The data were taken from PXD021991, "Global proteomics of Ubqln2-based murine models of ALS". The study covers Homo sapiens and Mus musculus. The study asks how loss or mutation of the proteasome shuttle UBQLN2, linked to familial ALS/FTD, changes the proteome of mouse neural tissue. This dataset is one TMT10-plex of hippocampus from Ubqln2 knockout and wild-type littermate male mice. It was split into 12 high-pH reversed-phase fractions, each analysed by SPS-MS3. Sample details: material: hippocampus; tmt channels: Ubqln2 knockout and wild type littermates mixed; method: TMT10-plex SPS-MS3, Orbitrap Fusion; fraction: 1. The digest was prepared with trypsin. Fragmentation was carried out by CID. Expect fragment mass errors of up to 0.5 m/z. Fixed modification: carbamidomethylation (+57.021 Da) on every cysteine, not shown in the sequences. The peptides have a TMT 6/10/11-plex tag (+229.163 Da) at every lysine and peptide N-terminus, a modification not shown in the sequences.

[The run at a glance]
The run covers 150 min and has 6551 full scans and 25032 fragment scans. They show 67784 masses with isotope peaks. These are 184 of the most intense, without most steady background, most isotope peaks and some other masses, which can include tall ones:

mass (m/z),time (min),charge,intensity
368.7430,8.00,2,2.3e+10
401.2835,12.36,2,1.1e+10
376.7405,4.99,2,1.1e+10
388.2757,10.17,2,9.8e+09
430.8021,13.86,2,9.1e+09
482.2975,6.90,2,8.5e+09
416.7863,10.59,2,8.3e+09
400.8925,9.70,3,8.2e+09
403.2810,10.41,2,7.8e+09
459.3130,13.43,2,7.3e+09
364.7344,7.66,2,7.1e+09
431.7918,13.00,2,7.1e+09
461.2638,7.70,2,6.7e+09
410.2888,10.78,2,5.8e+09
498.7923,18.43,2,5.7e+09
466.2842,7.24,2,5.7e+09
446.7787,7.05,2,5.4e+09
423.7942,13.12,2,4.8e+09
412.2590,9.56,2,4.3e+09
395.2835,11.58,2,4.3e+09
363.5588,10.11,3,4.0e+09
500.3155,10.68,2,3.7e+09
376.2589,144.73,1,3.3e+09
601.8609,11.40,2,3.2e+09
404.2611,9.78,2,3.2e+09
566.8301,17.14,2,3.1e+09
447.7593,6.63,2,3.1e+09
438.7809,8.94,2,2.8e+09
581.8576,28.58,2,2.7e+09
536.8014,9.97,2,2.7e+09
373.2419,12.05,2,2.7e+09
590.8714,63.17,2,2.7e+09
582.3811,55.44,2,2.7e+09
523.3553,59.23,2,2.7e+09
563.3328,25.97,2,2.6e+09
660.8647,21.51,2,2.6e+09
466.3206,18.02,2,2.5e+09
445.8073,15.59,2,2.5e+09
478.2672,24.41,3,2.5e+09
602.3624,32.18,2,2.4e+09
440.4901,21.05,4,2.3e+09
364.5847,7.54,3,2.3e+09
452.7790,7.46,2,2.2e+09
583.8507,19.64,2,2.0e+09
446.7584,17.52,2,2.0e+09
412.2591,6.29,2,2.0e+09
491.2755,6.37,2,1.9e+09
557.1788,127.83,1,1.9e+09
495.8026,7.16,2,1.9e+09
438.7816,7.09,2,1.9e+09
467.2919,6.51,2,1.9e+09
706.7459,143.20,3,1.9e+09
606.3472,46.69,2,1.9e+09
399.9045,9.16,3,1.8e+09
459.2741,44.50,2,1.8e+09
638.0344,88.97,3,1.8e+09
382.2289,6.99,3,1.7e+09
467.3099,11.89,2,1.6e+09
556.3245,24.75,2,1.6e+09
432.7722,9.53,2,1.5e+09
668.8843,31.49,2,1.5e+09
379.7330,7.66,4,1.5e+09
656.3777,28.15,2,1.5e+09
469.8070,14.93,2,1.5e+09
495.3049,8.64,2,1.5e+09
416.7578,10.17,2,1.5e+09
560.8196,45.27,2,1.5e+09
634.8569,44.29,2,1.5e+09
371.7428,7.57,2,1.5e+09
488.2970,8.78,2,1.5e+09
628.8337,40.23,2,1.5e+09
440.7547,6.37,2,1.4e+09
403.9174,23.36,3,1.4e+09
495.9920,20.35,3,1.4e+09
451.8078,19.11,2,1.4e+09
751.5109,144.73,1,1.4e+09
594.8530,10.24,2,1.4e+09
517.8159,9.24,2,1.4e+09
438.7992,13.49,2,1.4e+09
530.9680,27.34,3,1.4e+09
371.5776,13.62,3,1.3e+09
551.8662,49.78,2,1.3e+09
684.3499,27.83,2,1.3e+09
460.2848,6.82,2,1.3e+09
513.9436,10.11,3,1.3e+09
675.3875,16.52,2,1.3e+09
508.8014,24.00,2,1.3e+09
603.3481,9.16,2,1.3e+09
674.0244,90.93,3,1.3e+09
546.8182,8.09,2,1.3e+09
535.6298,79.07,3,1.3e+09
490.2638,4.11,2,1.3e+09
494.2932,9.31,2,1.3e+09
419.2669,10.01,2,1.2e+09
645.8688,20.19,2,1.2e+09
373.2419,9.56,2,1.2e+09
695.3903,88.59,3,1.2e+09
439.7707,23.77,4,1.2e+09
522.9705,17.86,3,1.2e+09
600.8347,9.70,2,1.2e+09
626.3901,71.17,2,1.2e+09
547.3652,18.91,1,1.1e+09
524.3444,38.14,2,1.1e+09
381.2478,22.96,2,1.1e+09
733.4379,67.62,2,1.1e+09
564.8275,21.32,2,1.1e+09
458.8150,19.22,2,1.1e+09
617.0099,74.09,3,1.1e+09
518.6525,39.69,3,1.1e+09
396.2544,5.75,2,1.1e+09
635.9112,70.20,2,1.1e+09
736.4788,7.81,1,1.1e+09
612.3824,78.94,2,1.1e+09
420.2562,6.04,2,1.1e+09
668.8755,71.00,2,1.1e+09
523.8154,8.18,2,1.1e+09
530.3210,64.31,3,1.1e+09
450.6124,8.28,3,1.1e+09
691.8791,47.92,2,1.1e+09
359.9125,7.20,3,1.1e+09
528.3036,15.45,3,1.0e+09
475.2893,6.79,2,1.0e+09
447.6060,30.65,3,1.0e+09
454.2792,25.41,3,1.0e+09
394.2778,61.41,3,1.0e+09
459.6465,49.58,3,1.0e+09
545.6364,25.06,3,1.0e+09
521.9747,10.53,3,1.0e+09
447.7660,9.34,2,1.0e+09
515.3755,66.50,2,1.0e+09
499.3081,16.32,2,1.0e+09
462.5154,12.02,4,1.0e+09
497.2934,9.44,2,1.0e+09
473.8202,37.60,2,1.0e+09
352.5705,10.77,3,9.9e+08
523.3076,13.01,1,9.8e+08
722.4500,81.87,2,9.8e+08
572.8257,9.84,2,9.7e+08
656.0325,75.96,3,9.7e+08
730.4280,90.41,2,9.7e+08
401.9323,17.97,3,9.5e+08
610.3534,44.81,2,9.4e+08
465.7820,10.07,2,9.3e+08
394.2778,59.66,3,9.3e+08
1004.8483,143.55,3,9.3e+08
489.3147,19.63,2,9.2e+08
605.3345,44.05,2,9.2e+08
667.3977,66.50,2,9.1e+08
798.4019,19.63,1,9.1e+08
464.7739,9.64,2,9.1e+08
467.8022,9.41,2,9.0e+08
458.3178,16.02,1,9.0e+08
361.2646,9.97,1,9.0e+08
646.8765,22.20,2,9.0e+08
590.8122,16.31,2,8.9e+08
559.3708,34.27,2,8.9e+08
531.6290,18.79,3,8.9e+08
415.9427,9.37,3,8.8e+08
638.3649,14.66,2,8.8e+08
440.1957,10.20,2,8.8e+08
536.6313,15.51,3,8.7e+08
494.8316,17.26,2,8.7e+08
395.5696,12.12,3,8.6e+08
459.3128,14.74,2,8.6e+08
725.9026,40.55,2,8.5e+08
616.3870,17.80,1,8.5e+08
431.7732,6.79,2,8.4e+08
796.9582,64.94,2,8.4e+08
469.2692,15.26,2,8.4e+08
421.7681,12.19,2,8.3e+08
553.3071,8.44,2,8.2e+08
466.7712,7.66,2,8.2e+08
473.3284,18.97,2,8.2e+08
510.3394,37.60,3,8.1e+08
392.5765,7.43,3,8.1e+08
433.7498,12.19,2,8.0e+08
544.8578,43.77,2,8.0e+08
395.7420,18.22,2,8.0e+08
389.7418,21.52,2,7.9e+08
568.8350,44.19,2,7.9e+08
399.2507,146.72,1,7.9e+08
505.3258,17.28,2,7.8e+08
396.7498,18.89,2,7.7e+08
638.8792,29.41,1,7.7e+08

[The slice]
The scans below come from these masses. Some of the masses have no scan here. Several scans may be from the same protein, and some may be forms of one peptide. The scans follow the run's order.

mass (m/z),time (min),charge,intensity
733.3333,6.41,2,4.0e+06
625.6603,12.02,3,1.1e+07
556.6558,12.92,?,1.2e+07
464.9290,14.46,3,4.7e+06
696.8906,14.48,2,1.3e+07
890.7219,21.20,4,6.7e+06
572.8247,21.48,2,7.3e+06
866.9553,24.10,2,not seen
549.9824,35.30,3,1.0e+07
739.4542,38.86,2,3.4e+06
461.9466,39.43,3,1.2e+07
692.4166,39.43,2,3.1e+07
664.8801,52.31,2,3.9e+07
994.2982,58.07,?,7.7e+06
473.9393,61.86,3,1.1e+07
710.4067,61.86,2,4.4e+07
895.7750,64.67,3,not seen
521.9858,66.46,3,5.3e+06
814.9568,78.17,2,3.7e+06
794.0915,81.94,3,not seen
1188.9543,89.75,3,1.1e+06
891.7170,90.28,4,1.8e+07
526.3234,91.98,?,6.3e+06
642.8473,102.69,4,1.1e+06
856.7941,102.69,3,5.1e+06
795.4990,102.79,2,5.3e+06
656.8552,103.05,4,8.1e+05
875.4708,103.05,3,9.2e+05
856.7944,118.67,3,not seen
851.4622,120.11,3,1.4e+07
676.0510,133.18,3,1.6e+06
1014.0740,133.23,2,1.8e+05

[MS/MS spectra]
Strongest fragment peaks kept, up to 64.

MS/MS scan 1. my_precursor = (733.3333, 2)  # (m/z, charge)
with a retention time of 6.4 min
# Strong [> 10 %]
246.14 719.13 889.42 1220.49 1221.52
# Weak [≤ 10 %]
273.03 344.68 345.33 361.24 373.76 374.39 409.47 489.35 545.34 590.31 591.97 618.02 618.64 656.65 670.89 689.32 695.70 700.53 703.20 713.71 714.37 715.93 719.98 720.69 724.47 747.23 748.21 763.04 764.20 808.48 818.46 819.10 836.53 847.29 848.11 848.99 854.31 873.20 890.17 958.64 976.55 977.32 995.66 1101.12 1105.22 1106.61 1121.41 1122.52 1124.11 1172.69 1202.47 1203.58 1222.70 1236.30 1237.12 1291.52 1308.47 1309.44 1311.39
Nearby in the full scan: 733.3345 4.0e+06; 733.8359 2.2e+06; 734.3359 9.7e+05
Interpretation: DGSEEAASEDAR (prob. 0.99)
Peak annotations: y2 (246.14) | b1 (345.33) | y3 (361.24) | a4 (590.31) | y7 (719.13) | y7 iso1 (719.98) | p-H2O++ (724.47) | b5 (747.23) | b5 iso1 (748.21) | b6 (818.46) | b7 (889.42) | y9 (977.32) | y11 (1121.41) | y11 iso1 (1122.52) | b10-H2O (1202.47) | b10-H2O iso1 (1203.58) | b10 (1220.49) | b10 iso1 (1221.52) | b11 (1291.52)

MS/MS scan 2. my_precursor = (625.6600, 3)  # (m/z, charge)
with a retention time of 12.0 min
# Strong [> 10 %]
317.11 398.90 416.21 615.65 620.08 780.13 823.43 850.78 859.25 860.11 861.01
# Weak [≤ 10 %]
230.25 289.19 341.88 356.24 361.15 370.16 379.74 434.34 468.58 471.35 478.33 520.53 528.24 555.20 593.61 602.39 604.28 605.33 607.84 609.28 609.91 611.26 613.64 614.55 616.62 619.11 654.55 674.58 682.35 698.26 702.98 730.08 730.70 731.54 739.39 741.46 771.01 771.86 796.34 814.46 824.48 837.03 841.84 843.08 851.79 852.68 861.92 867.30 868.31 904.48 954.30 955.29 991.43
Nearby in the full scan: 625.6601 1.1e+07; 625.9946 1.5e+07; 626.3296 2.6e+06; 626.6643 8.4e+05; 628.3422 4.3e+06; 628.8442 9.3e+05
Interpretation: SPGGPGGGASYSVRPSGR (prob. 0.99)
Peak annotations: a1 (289.19) | b1 (317.11) | b8++ or y12+++ (398.90) | y4 (416.21) | b9++ (434.34) | b4 (528.24) | b6 (682.35) | y15++ (702.98) | y16++ (731.54) | b7 (739.39) | y17++ (780.13) | b8 (796.34) | b17++ (850.78) | b9 (867.30) | b9 iso1 (868.31) | b10 (954.30) | b10 iso1 (955.29)

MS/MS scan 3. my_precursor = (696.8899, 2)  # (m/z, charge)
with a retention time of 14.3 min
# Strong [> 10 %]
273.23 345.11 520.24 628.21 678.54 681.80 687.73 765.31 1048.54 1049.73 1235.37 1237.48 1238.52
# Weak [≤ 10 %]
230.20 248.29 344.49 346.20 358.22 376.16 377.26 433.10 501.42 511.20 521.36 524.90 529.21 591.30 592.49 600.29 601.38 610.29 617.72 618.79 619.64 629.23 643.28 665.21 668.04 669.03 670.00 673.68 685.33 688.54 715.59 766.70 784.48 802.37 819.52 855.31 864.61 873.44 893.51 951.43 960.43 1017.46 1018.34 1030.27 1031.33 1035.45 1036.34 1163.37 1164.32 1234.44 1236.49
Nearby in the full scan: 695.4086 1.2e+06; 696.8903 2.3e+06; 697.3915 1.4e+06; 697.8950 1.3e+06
Interpretation: DPSVSSASGK (prob. 0.99)
Peak annotations: b1 (345.11) | y1-H2O (358.22) | y1 (376.16) | y1 iso1 (377.26) | y2 (433.10) | a3 (501.42) | b3-H2O (511.20) | y3 (520.24) | y3 iso1 (521.36) | y9++ (524.90) | b3 (529.21) | y4 (591.30) | y4 iso1 (592.49) | a4 (600.29) | b4-H2O (610.29) | b4 (628.21) | b4 iso1 (629.23) | y5 (678.54) | p-H2O++ (687.73) | y6 (765.31) | b6-H2O (784.48) | b6 (802.37) | b7-H2O (855.31) | y7 (864.61) | b7 (873.44) | y8 (951.43) | b8 (960.43) | b9 (1017.46) | y9 (1048.54) | y9 iso1 (1049.73)

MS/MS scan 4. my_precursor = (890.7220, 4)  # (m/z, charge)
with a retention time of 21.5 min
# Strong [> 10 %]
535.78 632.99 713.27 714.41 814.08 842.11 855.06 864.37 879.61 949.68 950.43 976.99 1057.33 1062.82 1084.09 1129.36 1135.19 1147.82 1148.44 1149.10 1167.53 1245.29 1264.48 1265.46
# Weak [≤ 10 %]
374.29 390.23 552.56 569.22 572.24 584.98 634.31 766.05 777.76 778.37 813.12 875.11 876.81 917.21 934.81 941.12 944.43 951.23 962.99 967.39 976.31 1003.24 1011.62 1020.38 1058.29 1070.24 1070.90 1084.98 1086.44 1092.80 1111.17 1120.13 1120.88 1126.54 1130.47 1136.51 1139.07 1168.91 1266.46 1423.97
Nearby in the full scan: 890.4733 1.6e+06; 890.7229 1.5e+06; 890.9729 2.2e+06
Interpretation: GSPTPSGTRPTTGQATPQSQQPPKPPEQSR at M+1 (prob. 0.65); or GSPTPSGTRPTTGQ(deam)ATPQSQQPPKPPEQSR (prob. 0.10); or GSPTPSGTR(cit)PTTGQATPQSQQPPKPPEQSR (prob. 0.05)
Peak annotations, taking the likeliest candidate: b2 (374.29) | y3 (390.23) | b9++ or y7++ (535.78) | b4 (572.24) | y9++ (632.99) | y6 (713.27) | y6 iso1 (714.41) | b14++ (778.37) | b16-H2O++ (855.06) | b16++ (864.37) | y14++ (917.21) | b24+++ (949.68) | b18++ (976.99) | y16++ (1003.24) | b27+++ (1057.33) | y28+++ (1062.82) | b20++ (1084.09) | b21-H2O++ (1139.07) | b21++ (1148.44) | y8 or b10 (1167.53) | y21++ or b23++ (1245.29) | y9 (1264.48) | y9 iso1 (1265.46)

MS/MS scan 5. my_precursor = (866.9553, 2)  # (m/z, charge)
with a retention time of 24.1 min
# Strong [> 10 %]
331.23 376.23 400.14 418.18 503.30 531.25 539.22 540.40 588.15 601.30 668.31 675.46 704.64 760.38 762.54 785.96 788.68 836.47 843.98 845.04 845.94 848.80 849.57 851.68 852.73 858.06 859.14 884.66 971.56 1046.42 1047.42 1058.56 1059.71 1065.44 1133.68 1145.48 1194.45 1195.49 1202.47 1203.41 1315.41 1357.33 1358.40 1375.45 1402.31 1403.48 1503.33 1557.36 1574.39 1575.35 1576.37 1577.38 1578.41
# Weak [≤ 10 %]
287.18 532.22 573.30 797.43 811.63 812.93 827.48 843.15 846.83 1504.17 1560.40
Interpretation: TSIGSSSSEEYK (prob. 0.99)
Peak annotations: b1 (331.23) | y1 (376.23) | b2-H2O (400.14) | b2 (418.18) | a3 (503.30) | b3 (531.25) | b3 iso1 (532.22) | y2 (539.22) | y2 iso1 (540.40) | y8++ (573.30) | b4 (588.15) | y3 (668.31) | b5 (675.46) | y4 (797.43) | p-H2O++ (858.06) | y6 (971.56) | y7 (1058.56) | y7 iso1 (1059.71) | b9 (1065.44) | y8 (1145.48) | b10 (1194.45) | b10 iso1 (1195.49) | y9 (1202.47) | y9 iso1 (1203.41) | y10 (1315.41)

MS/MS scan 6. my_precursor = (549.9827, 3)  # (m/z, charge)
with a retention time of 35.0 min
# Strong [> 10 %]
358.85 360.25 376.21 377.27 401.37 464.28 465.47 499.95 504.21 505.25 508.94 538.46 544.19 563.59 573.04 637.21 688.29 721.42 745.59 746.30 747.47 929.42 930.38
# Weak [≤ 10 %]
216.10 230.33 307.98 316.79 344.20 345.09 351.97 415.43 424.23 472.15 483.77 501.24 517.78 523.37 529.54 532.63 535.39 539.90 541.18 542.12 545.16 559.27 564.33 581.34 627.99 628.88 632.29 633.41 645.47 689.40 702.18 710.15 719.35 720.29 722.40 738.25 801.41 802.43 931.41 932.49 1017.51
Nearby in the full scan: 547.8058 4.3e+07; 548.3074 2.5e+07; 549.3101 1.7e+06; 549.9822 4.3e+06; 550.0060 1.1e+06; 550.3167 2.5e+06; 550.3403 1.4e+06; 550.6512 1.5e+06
Interpretation: EISELQSQQK (prob. 0.99)
Peak annotations: y3++ (316.79) | y4++ (360.25) | y1 (376.21) | y1 iso1 (377.27) | b5++ (401.37) | y5++ (424.23) | b6++ (465.47) | b7-H2O++ (499.95) | y2 (504.21) | y2 iso1 (505.25) | b7++ (508.94) | b3-H2O (541.18) | b3-H2O iso1 (542.12) | p-H2O+++ (544.19) | b3 (559.27) | b8++ (573.04) | y3 (632.29) | b9++ (637.21) | y9++ (645.47) | b4 (688.29) | b4 iso1 (689.40) | y4 (719.35) | b5 (801.41) | b6 (929.42) | b6 iso1 (930.38)

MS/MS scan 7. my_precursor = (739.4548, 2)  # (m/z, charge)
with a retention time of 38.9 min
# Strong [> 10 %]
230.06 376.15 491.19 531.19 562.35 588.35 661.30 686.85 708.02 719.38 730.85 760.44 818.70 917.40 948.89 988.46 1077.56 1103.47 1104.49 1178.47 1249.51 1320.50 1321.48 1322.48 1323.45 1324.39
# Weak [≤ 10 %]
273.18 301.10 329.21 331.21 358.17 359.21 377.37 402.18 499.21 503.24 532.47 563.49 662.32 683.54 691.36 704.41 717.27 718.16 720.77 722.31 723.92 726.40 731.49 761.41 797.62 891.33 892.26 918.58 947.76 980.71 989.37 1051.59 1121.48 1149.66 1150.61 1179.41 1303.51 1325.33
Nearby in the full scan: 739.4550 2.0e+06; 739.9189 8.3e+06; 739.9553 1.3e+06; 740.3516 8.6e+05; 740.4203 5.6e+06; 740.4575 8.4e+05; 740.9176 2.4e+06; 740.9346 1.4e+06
Interpretation: VVASSTGSALK (prob. 0.70)
Peak annotations: a1 (301.10) | b1 (329.21) | y1-H2O (358.17) | y1-NH3 (359.21) | y1 (376.15) | b3 (499.21) | y5 (704.41) | y10 (1149.66)

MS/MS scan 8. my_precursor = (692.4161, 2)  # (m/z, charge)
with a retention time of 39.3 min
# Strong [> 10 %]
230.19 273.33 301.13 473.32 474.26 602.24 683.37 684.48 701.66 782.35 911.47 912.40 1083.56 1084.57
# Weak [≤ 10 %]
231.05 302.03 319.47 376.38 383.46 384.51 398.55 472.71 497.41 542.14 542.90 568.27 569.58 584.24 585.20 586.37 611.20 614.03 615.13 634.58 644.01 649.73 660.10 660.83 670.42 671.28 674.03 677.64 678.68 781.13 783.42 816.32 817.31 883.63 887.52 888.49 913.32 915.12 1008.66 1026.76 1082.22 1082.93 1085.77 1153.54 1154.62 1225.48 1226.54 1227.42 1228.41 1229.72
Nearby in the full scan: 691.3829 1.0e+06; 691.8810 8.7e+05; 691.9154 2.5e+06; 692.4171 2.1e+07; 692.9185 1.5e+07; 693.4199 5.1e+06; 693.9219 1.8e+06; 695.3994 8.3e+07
Interpretation: APVADVEPK (prob. 0.99)
Peak annotations: a1 (273.33) | b1 (301.13) | y1 (376.38) | y2 (473.32) | y2 iso1 (474.26) | b3 (497.41) | b4 (568.27) | y3-H2O (584.24) | y3 (602.24) | y4 (701.66) | b6 (782.35) | b6 iso1 (783.42) | y5 (816.32) | y5 iso1 (817.31) | y6 (887.52) | y6 iso1 (888.49) | b7 (911.47) | b7 iso1 (912.40) | b8 (1008.66) | y8 (1083.56) | y8 iso1 (1084.57)

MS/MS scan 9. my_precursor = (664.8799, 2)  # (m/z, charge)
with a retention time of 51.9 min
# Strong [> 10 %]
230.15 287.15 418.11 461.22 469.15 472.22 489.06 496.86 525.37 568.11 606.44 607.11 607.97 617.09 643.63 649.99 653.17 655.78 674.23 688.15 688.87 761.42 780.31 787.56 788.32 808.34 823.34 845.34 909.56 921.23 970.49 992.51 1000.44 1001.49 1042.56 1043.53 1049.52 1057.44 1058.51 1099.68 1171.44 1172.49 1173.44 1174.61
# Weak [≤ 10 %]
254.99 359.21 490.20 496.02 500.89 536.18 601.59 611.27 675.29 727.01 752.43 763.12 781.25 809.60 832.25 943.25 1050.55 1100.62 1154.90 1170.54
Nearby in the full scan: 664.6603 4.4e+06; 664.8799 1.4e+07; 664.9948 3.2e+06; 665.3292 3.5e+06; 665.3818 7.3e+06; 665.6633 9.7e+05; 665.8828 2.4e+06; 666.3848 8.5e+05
Interpretation: GPLASPAFSPR (prob. 0.99)
Peak annotations: y2-NH3 (254.99) | b1 (287.15) | y3 (359.21) | a3 (469.15) | y4-NH3 (489.06) | y4-NH3 iso1 (490.20) | b4 (568.11) | p-H2O++ (655.78) | y6 (674.23) | y6 iso1 (675.29) | b6 (752.43) | y7 (761.42) | b7 (823.34) | y8 (832.25) | b8 (970.49) | y10 (1042.56) | y10 iso1 (1043.53) | b9 (1057.44)

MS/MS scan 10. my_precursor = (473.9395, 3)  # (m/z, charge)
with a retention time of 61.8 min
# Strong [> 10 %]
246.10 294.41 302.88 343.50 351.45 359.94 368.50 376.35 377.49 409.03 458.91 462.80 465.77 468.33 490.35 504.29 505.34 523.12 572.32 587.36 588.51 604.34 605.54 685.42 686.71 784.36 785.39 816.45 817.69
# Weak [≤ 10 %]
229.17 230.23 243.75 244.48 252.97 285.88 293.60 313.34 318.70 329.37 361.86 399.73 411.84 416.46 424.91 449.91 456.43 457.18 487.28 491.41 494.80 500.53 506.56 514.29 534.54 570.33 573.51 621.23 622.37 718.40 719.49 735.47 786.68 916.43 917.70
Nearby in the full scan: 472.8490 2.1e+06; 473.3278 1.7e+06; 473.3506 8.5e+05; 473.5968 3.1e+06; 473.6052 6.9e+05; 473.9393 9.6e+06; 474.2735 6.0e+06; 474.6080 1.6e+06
Interpretation: GLGDIMNNK (prob. 0.90); or M(ox)LDNPVEK (prob. 0.05)
The evidence is split between these peptides.
Peak annotations, taking the likeliest candidate: y3++ (302.88) | b5++ (343.50) | y4++ (368.50) | y1 (376.35) | y1 iso1 (377.49) | b6-H2O++ (399.73) | b6++ (409.03) | y5++ (424.91) | b7++ (465.77) | p-H2O+++ (468.33) | y2 (490.35) | y2 iso1 (491.41) | b8++ (523.12) | b4 (572.32) | b4 iso1 (573.51) | y3-NH3 (587.36) | y3-NH3 iso1 (588.51) | y3 (604.34) | y3 iso1 (605.54) | b5 (685.42) | y4-NH3 (718.40) | y4-NH3 iso1 (719.49) | y4 (735.47) | b6 (816.45)

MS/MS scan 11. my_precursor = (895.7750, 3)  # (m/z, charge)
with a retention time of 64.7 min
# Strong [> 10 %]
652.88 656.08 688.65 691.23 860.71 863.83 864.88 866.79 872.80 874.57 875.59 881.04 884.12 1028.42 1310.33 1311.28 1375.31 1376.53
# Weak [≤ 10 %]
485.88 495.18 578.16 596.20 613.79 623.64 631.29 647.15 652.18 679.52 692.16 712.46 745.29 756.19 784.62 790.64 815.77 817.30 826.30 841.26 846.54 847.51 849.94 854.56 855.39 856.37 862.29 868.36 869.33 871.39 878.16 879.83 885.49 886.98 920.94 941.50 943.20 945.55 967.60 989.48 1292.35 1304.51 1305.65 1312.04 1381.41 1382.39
Interpretation: VSGSATGTVSDLAPGQSGMDDM(ox)K (prob. 0.55); or VSGSATGTVSDLAPGQSGM(ox)DDMK (prob. 0.35)
Too few site-determining ions to place the modification firmly.
Peak annotations, taking the likeliest candidate: b11++ (596.20) | b5 (631.29) | b12++ (652.88) | y10++ (656.08) | b13++ (688.65) | y11++ (691.23) | b17-H2O++ (863.83) | b17++ (872.80) | y5 (884.12) | b9 (989.48) | y7 or y18++ (1028.42) | y10-H2O (1292.35) | b12 (1304.51) | b12 iso1 (1305.65) | y10 (1310.33) | y10 iso1 (1311.28) | b13 (1375.31) | y11 (1381.41) | y11 iso1 (1382.39)

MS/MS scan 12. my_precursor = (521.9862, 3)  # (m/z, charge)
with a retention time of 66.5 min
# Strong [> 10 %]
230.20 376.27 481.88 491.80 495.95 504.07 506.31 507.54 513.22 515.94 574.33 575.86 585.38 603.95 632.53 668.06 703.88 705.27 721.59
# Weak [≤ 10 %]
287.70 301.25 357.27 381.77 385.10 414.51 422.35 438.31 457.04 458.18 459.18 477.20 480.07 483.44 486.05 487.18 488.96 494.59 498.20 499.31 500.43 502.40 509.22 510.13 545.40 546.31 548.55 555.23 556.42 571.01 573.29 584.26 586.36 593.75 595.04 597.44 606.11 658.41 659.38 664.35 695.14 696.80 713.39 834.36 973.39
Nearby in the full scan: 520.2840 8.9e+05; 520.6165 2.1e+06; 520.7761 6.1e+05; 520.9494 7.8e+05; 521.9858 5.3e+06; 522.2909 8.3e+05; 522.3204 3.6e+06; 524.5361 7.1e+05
Interpretation: AICFLRPTK (prob. 0.99)
Peak annotations: b1 (301.25) | y1 (376.27) | y2 (477.20) | y6++ or b6++ (495.95) | p-H2O+++ (515.94) | a3 (546.31) | y3 or b3 (574.33) | y7++ (575.86) | y8++ (632.53) | b4 (721.59) | b5 (834.36)

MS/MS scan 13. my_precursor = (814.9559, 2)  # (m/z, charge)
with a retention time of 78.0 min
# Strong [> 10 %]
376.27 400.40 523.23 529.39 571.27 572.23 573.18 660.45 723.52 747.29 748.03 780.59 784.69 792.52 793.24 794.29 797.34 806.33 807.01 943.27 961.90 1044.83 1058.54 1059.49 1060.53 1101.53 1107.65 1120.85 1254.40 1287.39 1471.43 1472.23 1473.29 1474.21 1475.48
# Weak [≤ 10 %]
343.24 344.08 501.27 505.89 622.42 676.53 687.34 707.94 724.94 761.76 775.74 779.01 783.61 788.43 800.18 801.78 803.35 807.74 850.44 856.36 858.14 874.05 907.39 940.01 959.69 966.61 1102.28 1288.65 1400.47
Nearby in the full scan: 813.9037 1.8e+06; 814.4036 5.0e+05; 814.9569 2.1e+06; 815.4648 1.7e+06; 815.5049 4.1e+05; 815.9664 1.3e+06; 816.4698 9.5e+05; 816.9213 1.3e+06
Interpretation: VTETLGLDPEVAR (prob. 0.90)
Peak annotations: y7++ (400.40) | y5 (571.27) | y5 iso1 (572.23) | b4 (660.45) | y8 (856.36) | b8 (1058.54)

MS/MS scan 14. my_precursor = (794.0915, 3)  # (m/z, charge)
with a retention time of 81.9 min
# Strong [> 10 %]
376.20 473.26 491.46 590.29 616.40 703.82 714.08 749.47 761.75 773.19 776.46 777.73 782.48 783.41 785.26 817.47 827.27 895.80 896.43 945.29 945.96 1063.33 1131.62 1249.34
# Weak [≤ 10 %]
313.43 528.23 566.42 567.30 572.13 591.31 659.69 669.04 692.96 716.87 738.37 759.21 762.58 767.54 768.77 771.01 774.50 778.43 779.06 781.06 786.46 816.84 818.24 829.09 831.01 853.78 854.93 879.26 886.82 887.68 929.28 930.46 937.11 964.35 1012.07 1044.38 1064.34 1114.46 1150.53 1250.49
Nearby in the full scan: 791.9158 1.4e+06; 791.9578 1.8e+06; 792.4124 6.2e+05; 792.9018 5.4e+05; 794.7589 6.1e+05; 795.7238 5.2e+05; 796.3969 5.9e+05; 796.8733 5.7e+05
Interpretation: SSESQTDVSVSNLNLVDK (prob. 0.99)
Peak annotations: y1 (376.20) | y2-H2O (473.26) | y2 (491.46) | y3 (590.29) | y3 iso1 (591.31) | y10++ or b11-H2O++ (659.69) | b12-H2O++ (716.87) | b13++ (782.48) | y13++ (816.84) | y5 (817.47) | b15++ (896.43) | b16++ (945.96) | b7 (964.35) | y7 (1044.38) | b8 (1063.33) | b8 iso1 (1064.34) | y8 (1131.62) | b9 (1150.53) | b10 (1249.34) | b10 iso1 (1250.49)

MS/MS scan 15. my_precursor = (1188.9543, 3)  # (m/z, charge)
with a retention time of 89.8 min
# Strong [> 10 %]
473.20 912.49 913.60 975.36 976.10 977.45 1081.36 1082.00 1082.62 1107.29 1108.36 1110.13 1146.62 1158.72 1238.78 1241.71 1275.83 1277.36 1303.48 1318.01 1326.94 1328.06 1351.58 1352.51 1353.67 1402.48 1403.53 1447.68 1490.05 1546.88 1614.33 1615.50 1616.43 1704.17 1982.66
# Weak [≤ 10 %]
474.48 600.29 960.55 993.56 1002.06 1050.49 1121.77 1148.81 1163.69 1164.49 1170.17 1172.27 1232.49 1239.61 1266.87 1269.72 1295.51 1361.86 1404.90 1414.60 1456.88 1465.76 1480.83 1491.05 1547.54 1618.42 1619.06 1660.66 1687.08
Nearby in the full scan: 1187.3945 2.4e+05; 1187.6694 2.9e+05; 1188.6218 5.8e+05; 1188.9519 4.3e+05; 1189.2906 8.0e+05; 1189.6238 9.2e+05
Interpretation: VASLACEGEQQPDTRPEDLPGATPQTLPK at M+1 (prob. 0.45); or VASLACEGEQQPDTRPEDLPGATPQ(deam)TLPK (prob. 0.20); or VASLACEGEQ(deam)QPDTRPEDLPGATPQTLPK (prob. 0.10); or VASLACEGEQQ(deam)PDTRPEDLPGATPQTLPK (prob. 0.05)
Peak annotations, taking the likeliest candidate: y2 (473.20) | b4 (600.29) | y6 (912.49) | b7 (960.55) | y16++ (975.36) | y18++ (1081.36) | b18++ (1107.29) | b9 (1146.62) | b19++ (1163.69) | y10 (1238.78) | y10 iso1 (1239.61) | b22-H2O++ (1266.87) | b22++ (1275.83) | b23-NH3++ or b23-H2O++ (1318.01) | b23++ (1326.94) | y11 (1351.58) | b11 (1402.48) | b11 iso1 (1403.53) | y24++ (1447.68) | b26-H2O++ (1480.83) | b26++ (1490.05) | y28++ (1618.42)

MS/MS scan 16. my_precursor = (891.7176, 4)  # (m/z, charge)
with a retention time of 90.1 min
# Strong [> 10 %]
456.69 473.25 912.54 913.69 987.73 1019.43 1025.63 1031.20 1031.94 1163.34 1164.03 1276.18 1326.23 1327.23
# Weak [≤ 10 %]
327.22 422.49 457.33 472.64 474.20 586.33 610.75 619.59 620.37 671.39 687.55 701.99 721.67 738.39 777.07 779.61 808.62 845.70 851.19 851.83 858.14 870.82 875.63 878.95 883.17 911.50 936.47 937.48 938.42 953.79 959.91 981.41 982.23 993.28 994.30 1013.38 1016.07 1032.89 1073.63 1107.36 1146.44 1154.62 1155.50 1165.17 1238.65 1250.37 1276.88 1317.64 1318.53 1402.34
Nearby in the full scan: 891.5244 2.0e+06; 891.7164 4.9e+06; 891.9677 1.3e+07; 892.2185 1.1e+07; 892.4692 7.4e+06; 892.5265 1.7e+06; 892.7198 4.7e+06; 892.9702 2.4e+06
Interpretation: VASLACEGEQQPDTRPEDLPGATPQTLPK (prob. 0.90)
Peak annotations: y6++ (456.69) | y2 (473.25) | y2 iso1 (474.20) | y3 (586.33) | b5 (671.39) | y4 (687.55) | y6 (912.54) | y6 iso1 (913.69) | b15++ (936.47) | b9 (1146.44) | b19++ (1164.03) | y10 (1238.65) | b22++ (1276.18)

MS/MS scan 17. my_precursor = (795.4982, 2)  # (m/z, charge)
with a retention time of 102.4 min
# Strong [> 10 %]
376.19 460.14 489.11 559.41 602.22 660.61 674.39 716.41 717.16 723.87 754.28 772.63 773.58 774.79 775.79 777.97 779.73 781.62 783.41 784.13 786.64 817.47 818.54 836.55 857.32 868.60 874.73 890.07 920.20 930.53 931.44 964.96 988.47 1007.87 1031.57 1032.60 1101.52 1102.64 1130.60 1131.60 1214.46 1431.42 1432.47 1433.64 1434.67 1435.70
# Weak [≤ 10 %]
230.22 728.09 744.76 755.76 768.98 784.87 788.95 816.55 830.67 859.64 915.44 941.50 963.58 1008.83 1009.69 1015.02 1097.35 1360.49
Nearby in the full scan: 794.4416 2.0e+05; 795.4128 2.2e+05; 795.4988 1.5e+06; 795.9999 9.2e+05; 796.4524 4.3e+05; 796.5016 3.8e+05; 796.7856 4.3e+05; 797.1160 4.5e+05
Interpretation: TEVTITNLIK (prob. 0.99)
Peak annotations: y1 (376.19) | b2 (460.14) | y3 (602.22) | y4 (716.41) | p-H2O++ (786.64) | y5 (817.47) | y5 iso1 (818.54) | y6 (930.53) | y6 iso1 (931.44) | b7 (988.47) | y7 (1031.57) | y7 iso1 (1032.60) | b8 (1101.52) | b8 iso1 (1102.64) | y8 (1130.60) | y8 iso1 (1131.60) | b9 (1214.46)

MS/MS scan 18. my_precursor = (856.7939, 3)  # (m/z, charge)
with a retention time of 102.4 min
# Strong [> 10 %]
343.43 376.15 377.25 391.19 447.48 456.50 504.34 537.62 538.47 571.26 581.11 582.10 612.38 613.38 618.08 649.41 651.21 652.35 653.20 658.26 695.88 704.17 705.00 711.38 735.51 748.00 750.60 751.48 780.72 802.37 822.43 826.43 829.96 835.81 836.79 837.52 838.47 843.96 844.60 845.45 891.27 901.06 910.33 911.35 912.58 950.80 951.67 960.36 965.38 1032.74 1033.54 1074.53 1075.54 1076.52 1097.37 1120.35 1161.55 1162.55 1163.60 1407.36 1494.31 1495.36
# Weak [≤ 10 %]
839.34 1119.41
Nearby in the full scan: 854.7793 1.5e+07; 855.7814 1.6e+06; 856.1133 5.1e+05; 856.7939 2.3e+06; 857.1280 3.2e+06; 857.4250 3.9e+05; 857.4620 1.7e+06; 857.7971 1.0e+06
Interpretation: LPTAVSLYSPTDEQSVM(ox)QK (prob. 0.99)
Peak annotations: y1 (376.15) | y1 iso1 (377.25) | y2 (504.34) | b9++ (581.11) | b4 (612.38) | y3 (651.21) | y3 iso1 (652.35) | y10++ (704.17) | b5 (711.38) | y11++ (748.00) | b13++ (802.37) | y5 (837.52) | y5 iso1 (838.47) | b15-H2O++ (901.06) | b15++ (910.33) | b7 (911.35) | y6 (965.38) | b8 (1074.53) | b8 iso1 (1075.54) | b18++ (1097.37) | b9 (1161.55) | b9 iso1 (1162.55) | y10 (1407.36)

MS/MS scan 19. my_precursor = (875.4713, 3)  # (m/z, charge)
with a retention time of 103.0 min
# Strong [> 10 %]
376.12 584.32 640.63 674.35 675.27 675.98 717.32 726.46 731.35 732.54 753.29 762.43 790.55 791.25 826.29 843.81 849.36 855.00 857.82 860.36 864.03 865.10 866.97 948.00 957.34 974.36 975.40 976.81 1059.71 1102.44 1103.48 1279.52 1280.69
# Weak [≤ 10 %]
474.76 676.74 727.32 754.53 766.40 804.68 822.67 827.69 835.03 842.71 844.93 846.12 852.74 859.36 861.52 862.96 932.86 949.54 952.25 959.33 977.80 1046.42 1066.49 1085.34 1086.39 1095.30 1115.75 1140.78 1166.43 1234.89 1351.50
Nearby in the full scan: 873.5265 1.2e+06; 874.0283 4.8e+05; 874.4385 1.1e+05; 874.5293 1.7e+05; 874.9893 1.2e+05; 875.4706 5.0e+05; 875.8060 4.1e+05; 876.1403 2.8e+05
Interpretation: STLSATSAFAIATAGANEGPSNK (prob. 0.90)
Peak annotations: y1 (376.12) | b11++ (640.63) | y4 (674.35) | b12++ (675.98) | b13-H2O++ (717.32) | b13++ (726.46) | y5 (731.35) | y5 iso1 (732.54) | b14-H2O++ (753.29) | b15++ (790.55) | b16++ (826.29) | a7 (849.36) | b7-H2O (859.36) | y6 (860.36) | y6 iso1 (861.52) | y7-NH3 (957.34) | y7 (974.36) | y7 iso1 (975.40) | y9 (1102.44) | b10 (1166.43) | b11 (1279.52)

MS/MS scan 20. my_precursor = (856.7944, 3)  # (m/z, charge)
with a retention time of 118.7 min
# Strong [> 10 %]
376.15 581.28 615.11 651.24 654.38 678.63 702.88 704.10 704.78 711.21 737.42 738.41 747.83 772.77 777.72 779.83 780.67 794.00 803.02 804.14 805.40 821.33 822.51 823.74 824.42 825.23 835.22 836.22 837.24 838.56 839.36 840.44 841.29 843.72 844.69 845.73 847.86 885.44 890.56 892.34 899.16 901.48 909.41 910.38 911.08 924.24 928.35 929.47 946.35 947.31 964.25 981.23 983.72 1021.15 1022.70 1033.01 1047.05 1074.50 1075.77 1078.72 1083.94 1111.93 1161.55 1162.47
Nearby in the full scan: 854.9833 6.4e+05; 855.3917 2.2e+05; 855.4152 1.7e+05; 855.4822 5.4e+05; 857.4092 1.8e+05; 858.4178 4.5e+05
Same precursor as scan 18, but 16 min later. Shared peaks include that scan's b8, b9, b9++, y1, y3, y5, y10++ and y11++.
Interpretation: LPTAVSLYSPTDEQSVM(ox)QK (prob. 0.90)
Peak annotations: y1 (376.15) | b9++ (581.28) | y3 (651.24) | y10++ (704.10) | y11++ (747.83) | y5 (837.24) | y14++ (929.47) | b17++ (1033.01) | b8 (1074.50) | b9 (1161.55) | b9 iso1 (1162.47)

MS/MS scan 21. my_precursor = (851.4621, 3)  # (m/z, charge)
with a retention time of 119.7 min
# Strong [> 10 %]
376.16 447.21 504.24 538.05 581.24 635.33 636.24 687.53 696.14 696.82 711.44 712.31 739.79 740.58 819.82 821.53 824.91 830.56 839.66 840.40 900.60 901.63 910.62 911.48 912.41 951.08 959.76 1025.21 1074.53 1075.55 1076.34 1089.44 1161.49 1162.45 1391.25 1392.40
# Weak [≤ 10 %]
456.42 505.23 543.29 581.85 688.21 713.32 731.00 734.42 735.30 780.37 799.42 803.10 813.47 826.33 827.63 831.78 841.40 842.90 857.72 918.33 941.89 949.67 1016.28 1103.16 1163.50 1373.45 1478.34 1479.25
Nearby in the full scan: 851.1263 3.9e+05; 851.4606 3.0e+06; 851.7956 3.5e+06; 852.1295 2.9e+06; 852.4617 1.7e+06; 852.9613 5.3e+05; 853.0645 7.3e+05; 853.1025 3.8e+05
Compared with scan 18, this peptide measures about 16.00 Da lighter. Recurring here: that scan's b5, b7, b8, b9, b9++, y1 and y2. Shifted by that mass, divided by the ion's charge: that scan's b18++ to 1089.44, y3 to 635.33, y11++ to 739.79.
Interpretation: LPTAVSLYSPTDEQSVMQK (prob. 0.99)
Peak annotations: y1 (376.16) | y2 (504.24) | y2 iso1 (505.23) | b9++ (581.24) | y3 (635.33) | y3 iso1 (636.24) | y10++ (696.82) | b5 (711.44) | y11-H2O++ (731.00) | y4 (734.42) | y11++ (739.79) | b6-H2O (780.37) | y12++ or y5 (821.53) | b7 (911.48) | b16++ (959.76) | b17++ (1025.21) | b8 (1074.53) | b18++ (1089.44) | b9 (1161.49)

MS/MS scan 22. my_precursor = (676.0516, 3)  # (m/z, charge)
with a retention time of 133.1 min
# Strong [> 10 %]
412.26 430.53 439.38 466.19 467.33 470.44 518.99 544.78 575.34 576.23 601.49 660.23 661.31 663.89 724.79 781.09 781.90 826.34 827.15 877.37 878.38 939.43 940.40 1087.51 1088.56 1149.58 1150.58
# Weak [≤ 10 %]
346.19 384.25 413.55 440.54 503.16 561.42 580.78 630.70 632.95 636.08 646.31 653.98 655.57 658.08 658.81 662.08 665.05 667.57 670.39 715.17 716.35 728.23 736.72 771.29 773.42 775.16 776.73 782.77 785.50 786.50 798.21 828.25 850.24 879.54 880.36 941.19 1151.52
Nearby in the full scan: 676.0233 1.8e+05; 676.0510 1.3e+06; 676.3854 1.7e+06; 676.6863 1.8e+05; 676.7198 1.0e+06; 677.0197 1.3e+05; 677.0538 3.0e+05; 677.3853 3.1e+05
Interpretation: LCPPELPIPGSGLPPPR (prob. 0.90)
Peak annotations: y9++ (439.38) | y4 (466.19) | y4 iso1 (467.33) | b2 (503.16) | y11++ (544.78) | b8++ (575.34) | b12++ (724.79) | b13++ (781.09) | b5 (826.34) | y9 (877.37) | b6 (939.43) | b6 iso1 (940.40) | y11 (1087.51) | y11 iso1 (1088.56) | b8 (1149.58) | b8 iso1 (1150.58)

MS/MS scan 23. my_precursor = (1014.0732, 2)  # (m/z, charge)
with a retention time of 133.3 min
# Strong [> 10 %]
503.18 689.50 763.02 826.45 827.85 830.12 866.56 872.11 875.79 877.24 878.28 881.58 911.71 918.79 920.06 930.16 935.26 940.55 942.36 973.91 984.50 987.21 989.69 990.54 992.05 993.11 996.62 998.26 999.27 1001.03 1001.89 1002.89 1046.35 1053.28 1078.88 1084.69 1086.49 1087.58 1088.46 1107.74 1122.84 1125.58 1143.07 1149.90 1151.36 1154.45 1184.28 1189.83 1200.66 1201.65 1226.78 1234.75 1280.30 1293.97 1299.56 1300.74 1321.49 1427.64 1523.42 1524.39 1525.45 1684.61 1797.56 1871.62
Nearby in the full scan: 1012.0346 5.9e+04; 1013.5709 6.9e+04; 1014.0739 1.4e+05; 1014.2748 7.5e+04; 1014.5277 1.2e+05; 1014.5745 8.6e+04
Interpretation: LCPPELPIPGSGLPPPR at M+1 (prob. 0.40)
Peak annotations: b2 (503.18) | b5 (826.45) | y9 (877.24) | y10 (990.54) | y11 (1087.58) | y12 (1200.66)

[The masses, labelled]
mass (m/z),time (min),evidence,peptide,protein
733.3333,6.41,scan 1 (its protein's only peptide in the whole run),DGSEEAASEDAR,Clic6 (rests on one peptide)
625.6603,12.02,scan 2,SPGGPGGGASYSVRPSGR,Shank3
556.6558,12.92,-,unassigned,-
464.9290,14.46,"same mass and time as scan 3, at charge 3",DPSVSSASGK,Rapgef1
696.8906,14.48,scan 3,DPSVSSASGK,Rapgef1
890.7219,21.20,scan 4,GSPTPSGTRPTTGQATPQSQQPPKPPEQSR at M+1 (uncertain),"Pclo, if the peptide is right"
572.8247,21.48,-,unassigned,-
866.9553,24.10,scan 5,TSIGSSSSEEYK,Pclo
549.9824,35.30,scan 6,EISELQSQQK,Wnk2 (or a close relative)
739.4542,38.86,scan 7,VVASSTGSALK (uncertain),"Wnk2, if the peptide is right"
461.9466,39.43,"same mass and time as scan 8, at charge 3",APVADVEPK,Pclo
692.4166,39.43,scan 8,APVADVEPK,Pclo
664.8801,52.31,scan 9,GPLASPAFSPR,Shank3
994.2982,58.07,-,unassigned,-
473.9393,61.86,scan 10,GLGDIMNNK,-
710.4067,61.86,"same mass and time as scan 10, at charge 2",GLGDIMNNK,-
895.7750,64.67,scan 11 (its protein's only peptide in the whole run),VSGSATGTVSDLAPGQSGMDDM(ox)K (site uncertain),Xab2 (rests on one peptide)
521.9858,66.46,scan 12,AICFLRPTK,Vps45
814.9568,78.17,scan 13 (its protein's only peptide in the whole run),VTETLGLDPEVAR,Cntnap5c (rests on one peptide)
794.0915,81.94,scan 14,SSESQTDVSVSNLNLVDK,Trak1
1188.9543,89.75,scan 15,VASLACEGEQQPDTRPEDLPGATPQTLPK at M+1 (modification uncertain),Pclo
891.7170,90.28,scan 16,VASLACEGEQQPDTRPEDLPGATPQTLPK,Pclo
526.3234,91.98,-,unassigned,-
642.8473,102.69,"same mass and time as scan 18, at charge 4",LPTAVSLYSPTDEQSVM(ox)QK,Pclo
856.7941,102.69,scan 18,LPTAVSLYSPTDEQSVM(ox)QK,Pclo
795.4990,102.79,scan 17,TEVTITNLIK,Rasgrf1
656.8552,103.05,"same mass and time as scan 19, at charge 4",STLSATSAFAIATAGANEGPSNK,Rasgrf1
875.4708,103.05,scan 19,STLSATSAFAIATAGANEGPSNK,Rasgrf1
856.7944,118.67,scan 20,LPTAVSLYSPTDEQSVM(ox)QK,Pclo
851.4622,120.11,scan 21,LPTAVSLYSPTDEQSVMQK,Pclo
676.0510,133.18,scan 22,LCPPELPIPGSGLPPPR,Cad
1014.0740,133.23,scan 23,LCPPELPIPGSGLPPPR at M+1 (only a guess),"Cad, if the peptide is right"

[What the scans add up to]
- Scans 2 and 9: 2 peptides of SH3 and multiple ankyrin repeat domains protein 3 (Shank3, Q4ACU6). These scans cover residues 1155-1165 and 1551-1568 of its 1730 residues.
- Scans 5, 8, 15, 16, 18, 20 and 21: 4 peptides of Protein piccolo (Pclo, Q9QYX7). These scans cover residues 690-698, 1217-1245, 1466-1477 and 1821-1839 of its 5068 residues. Scan 4 may belong here too.
- Scans 17 and 19: 2 peptides of Ras-specific guanine nucleotide-releasing factor 1 (Rasgrf1, P27671). These scans cover residues 177-186 and 887-909 of its 1262 residues.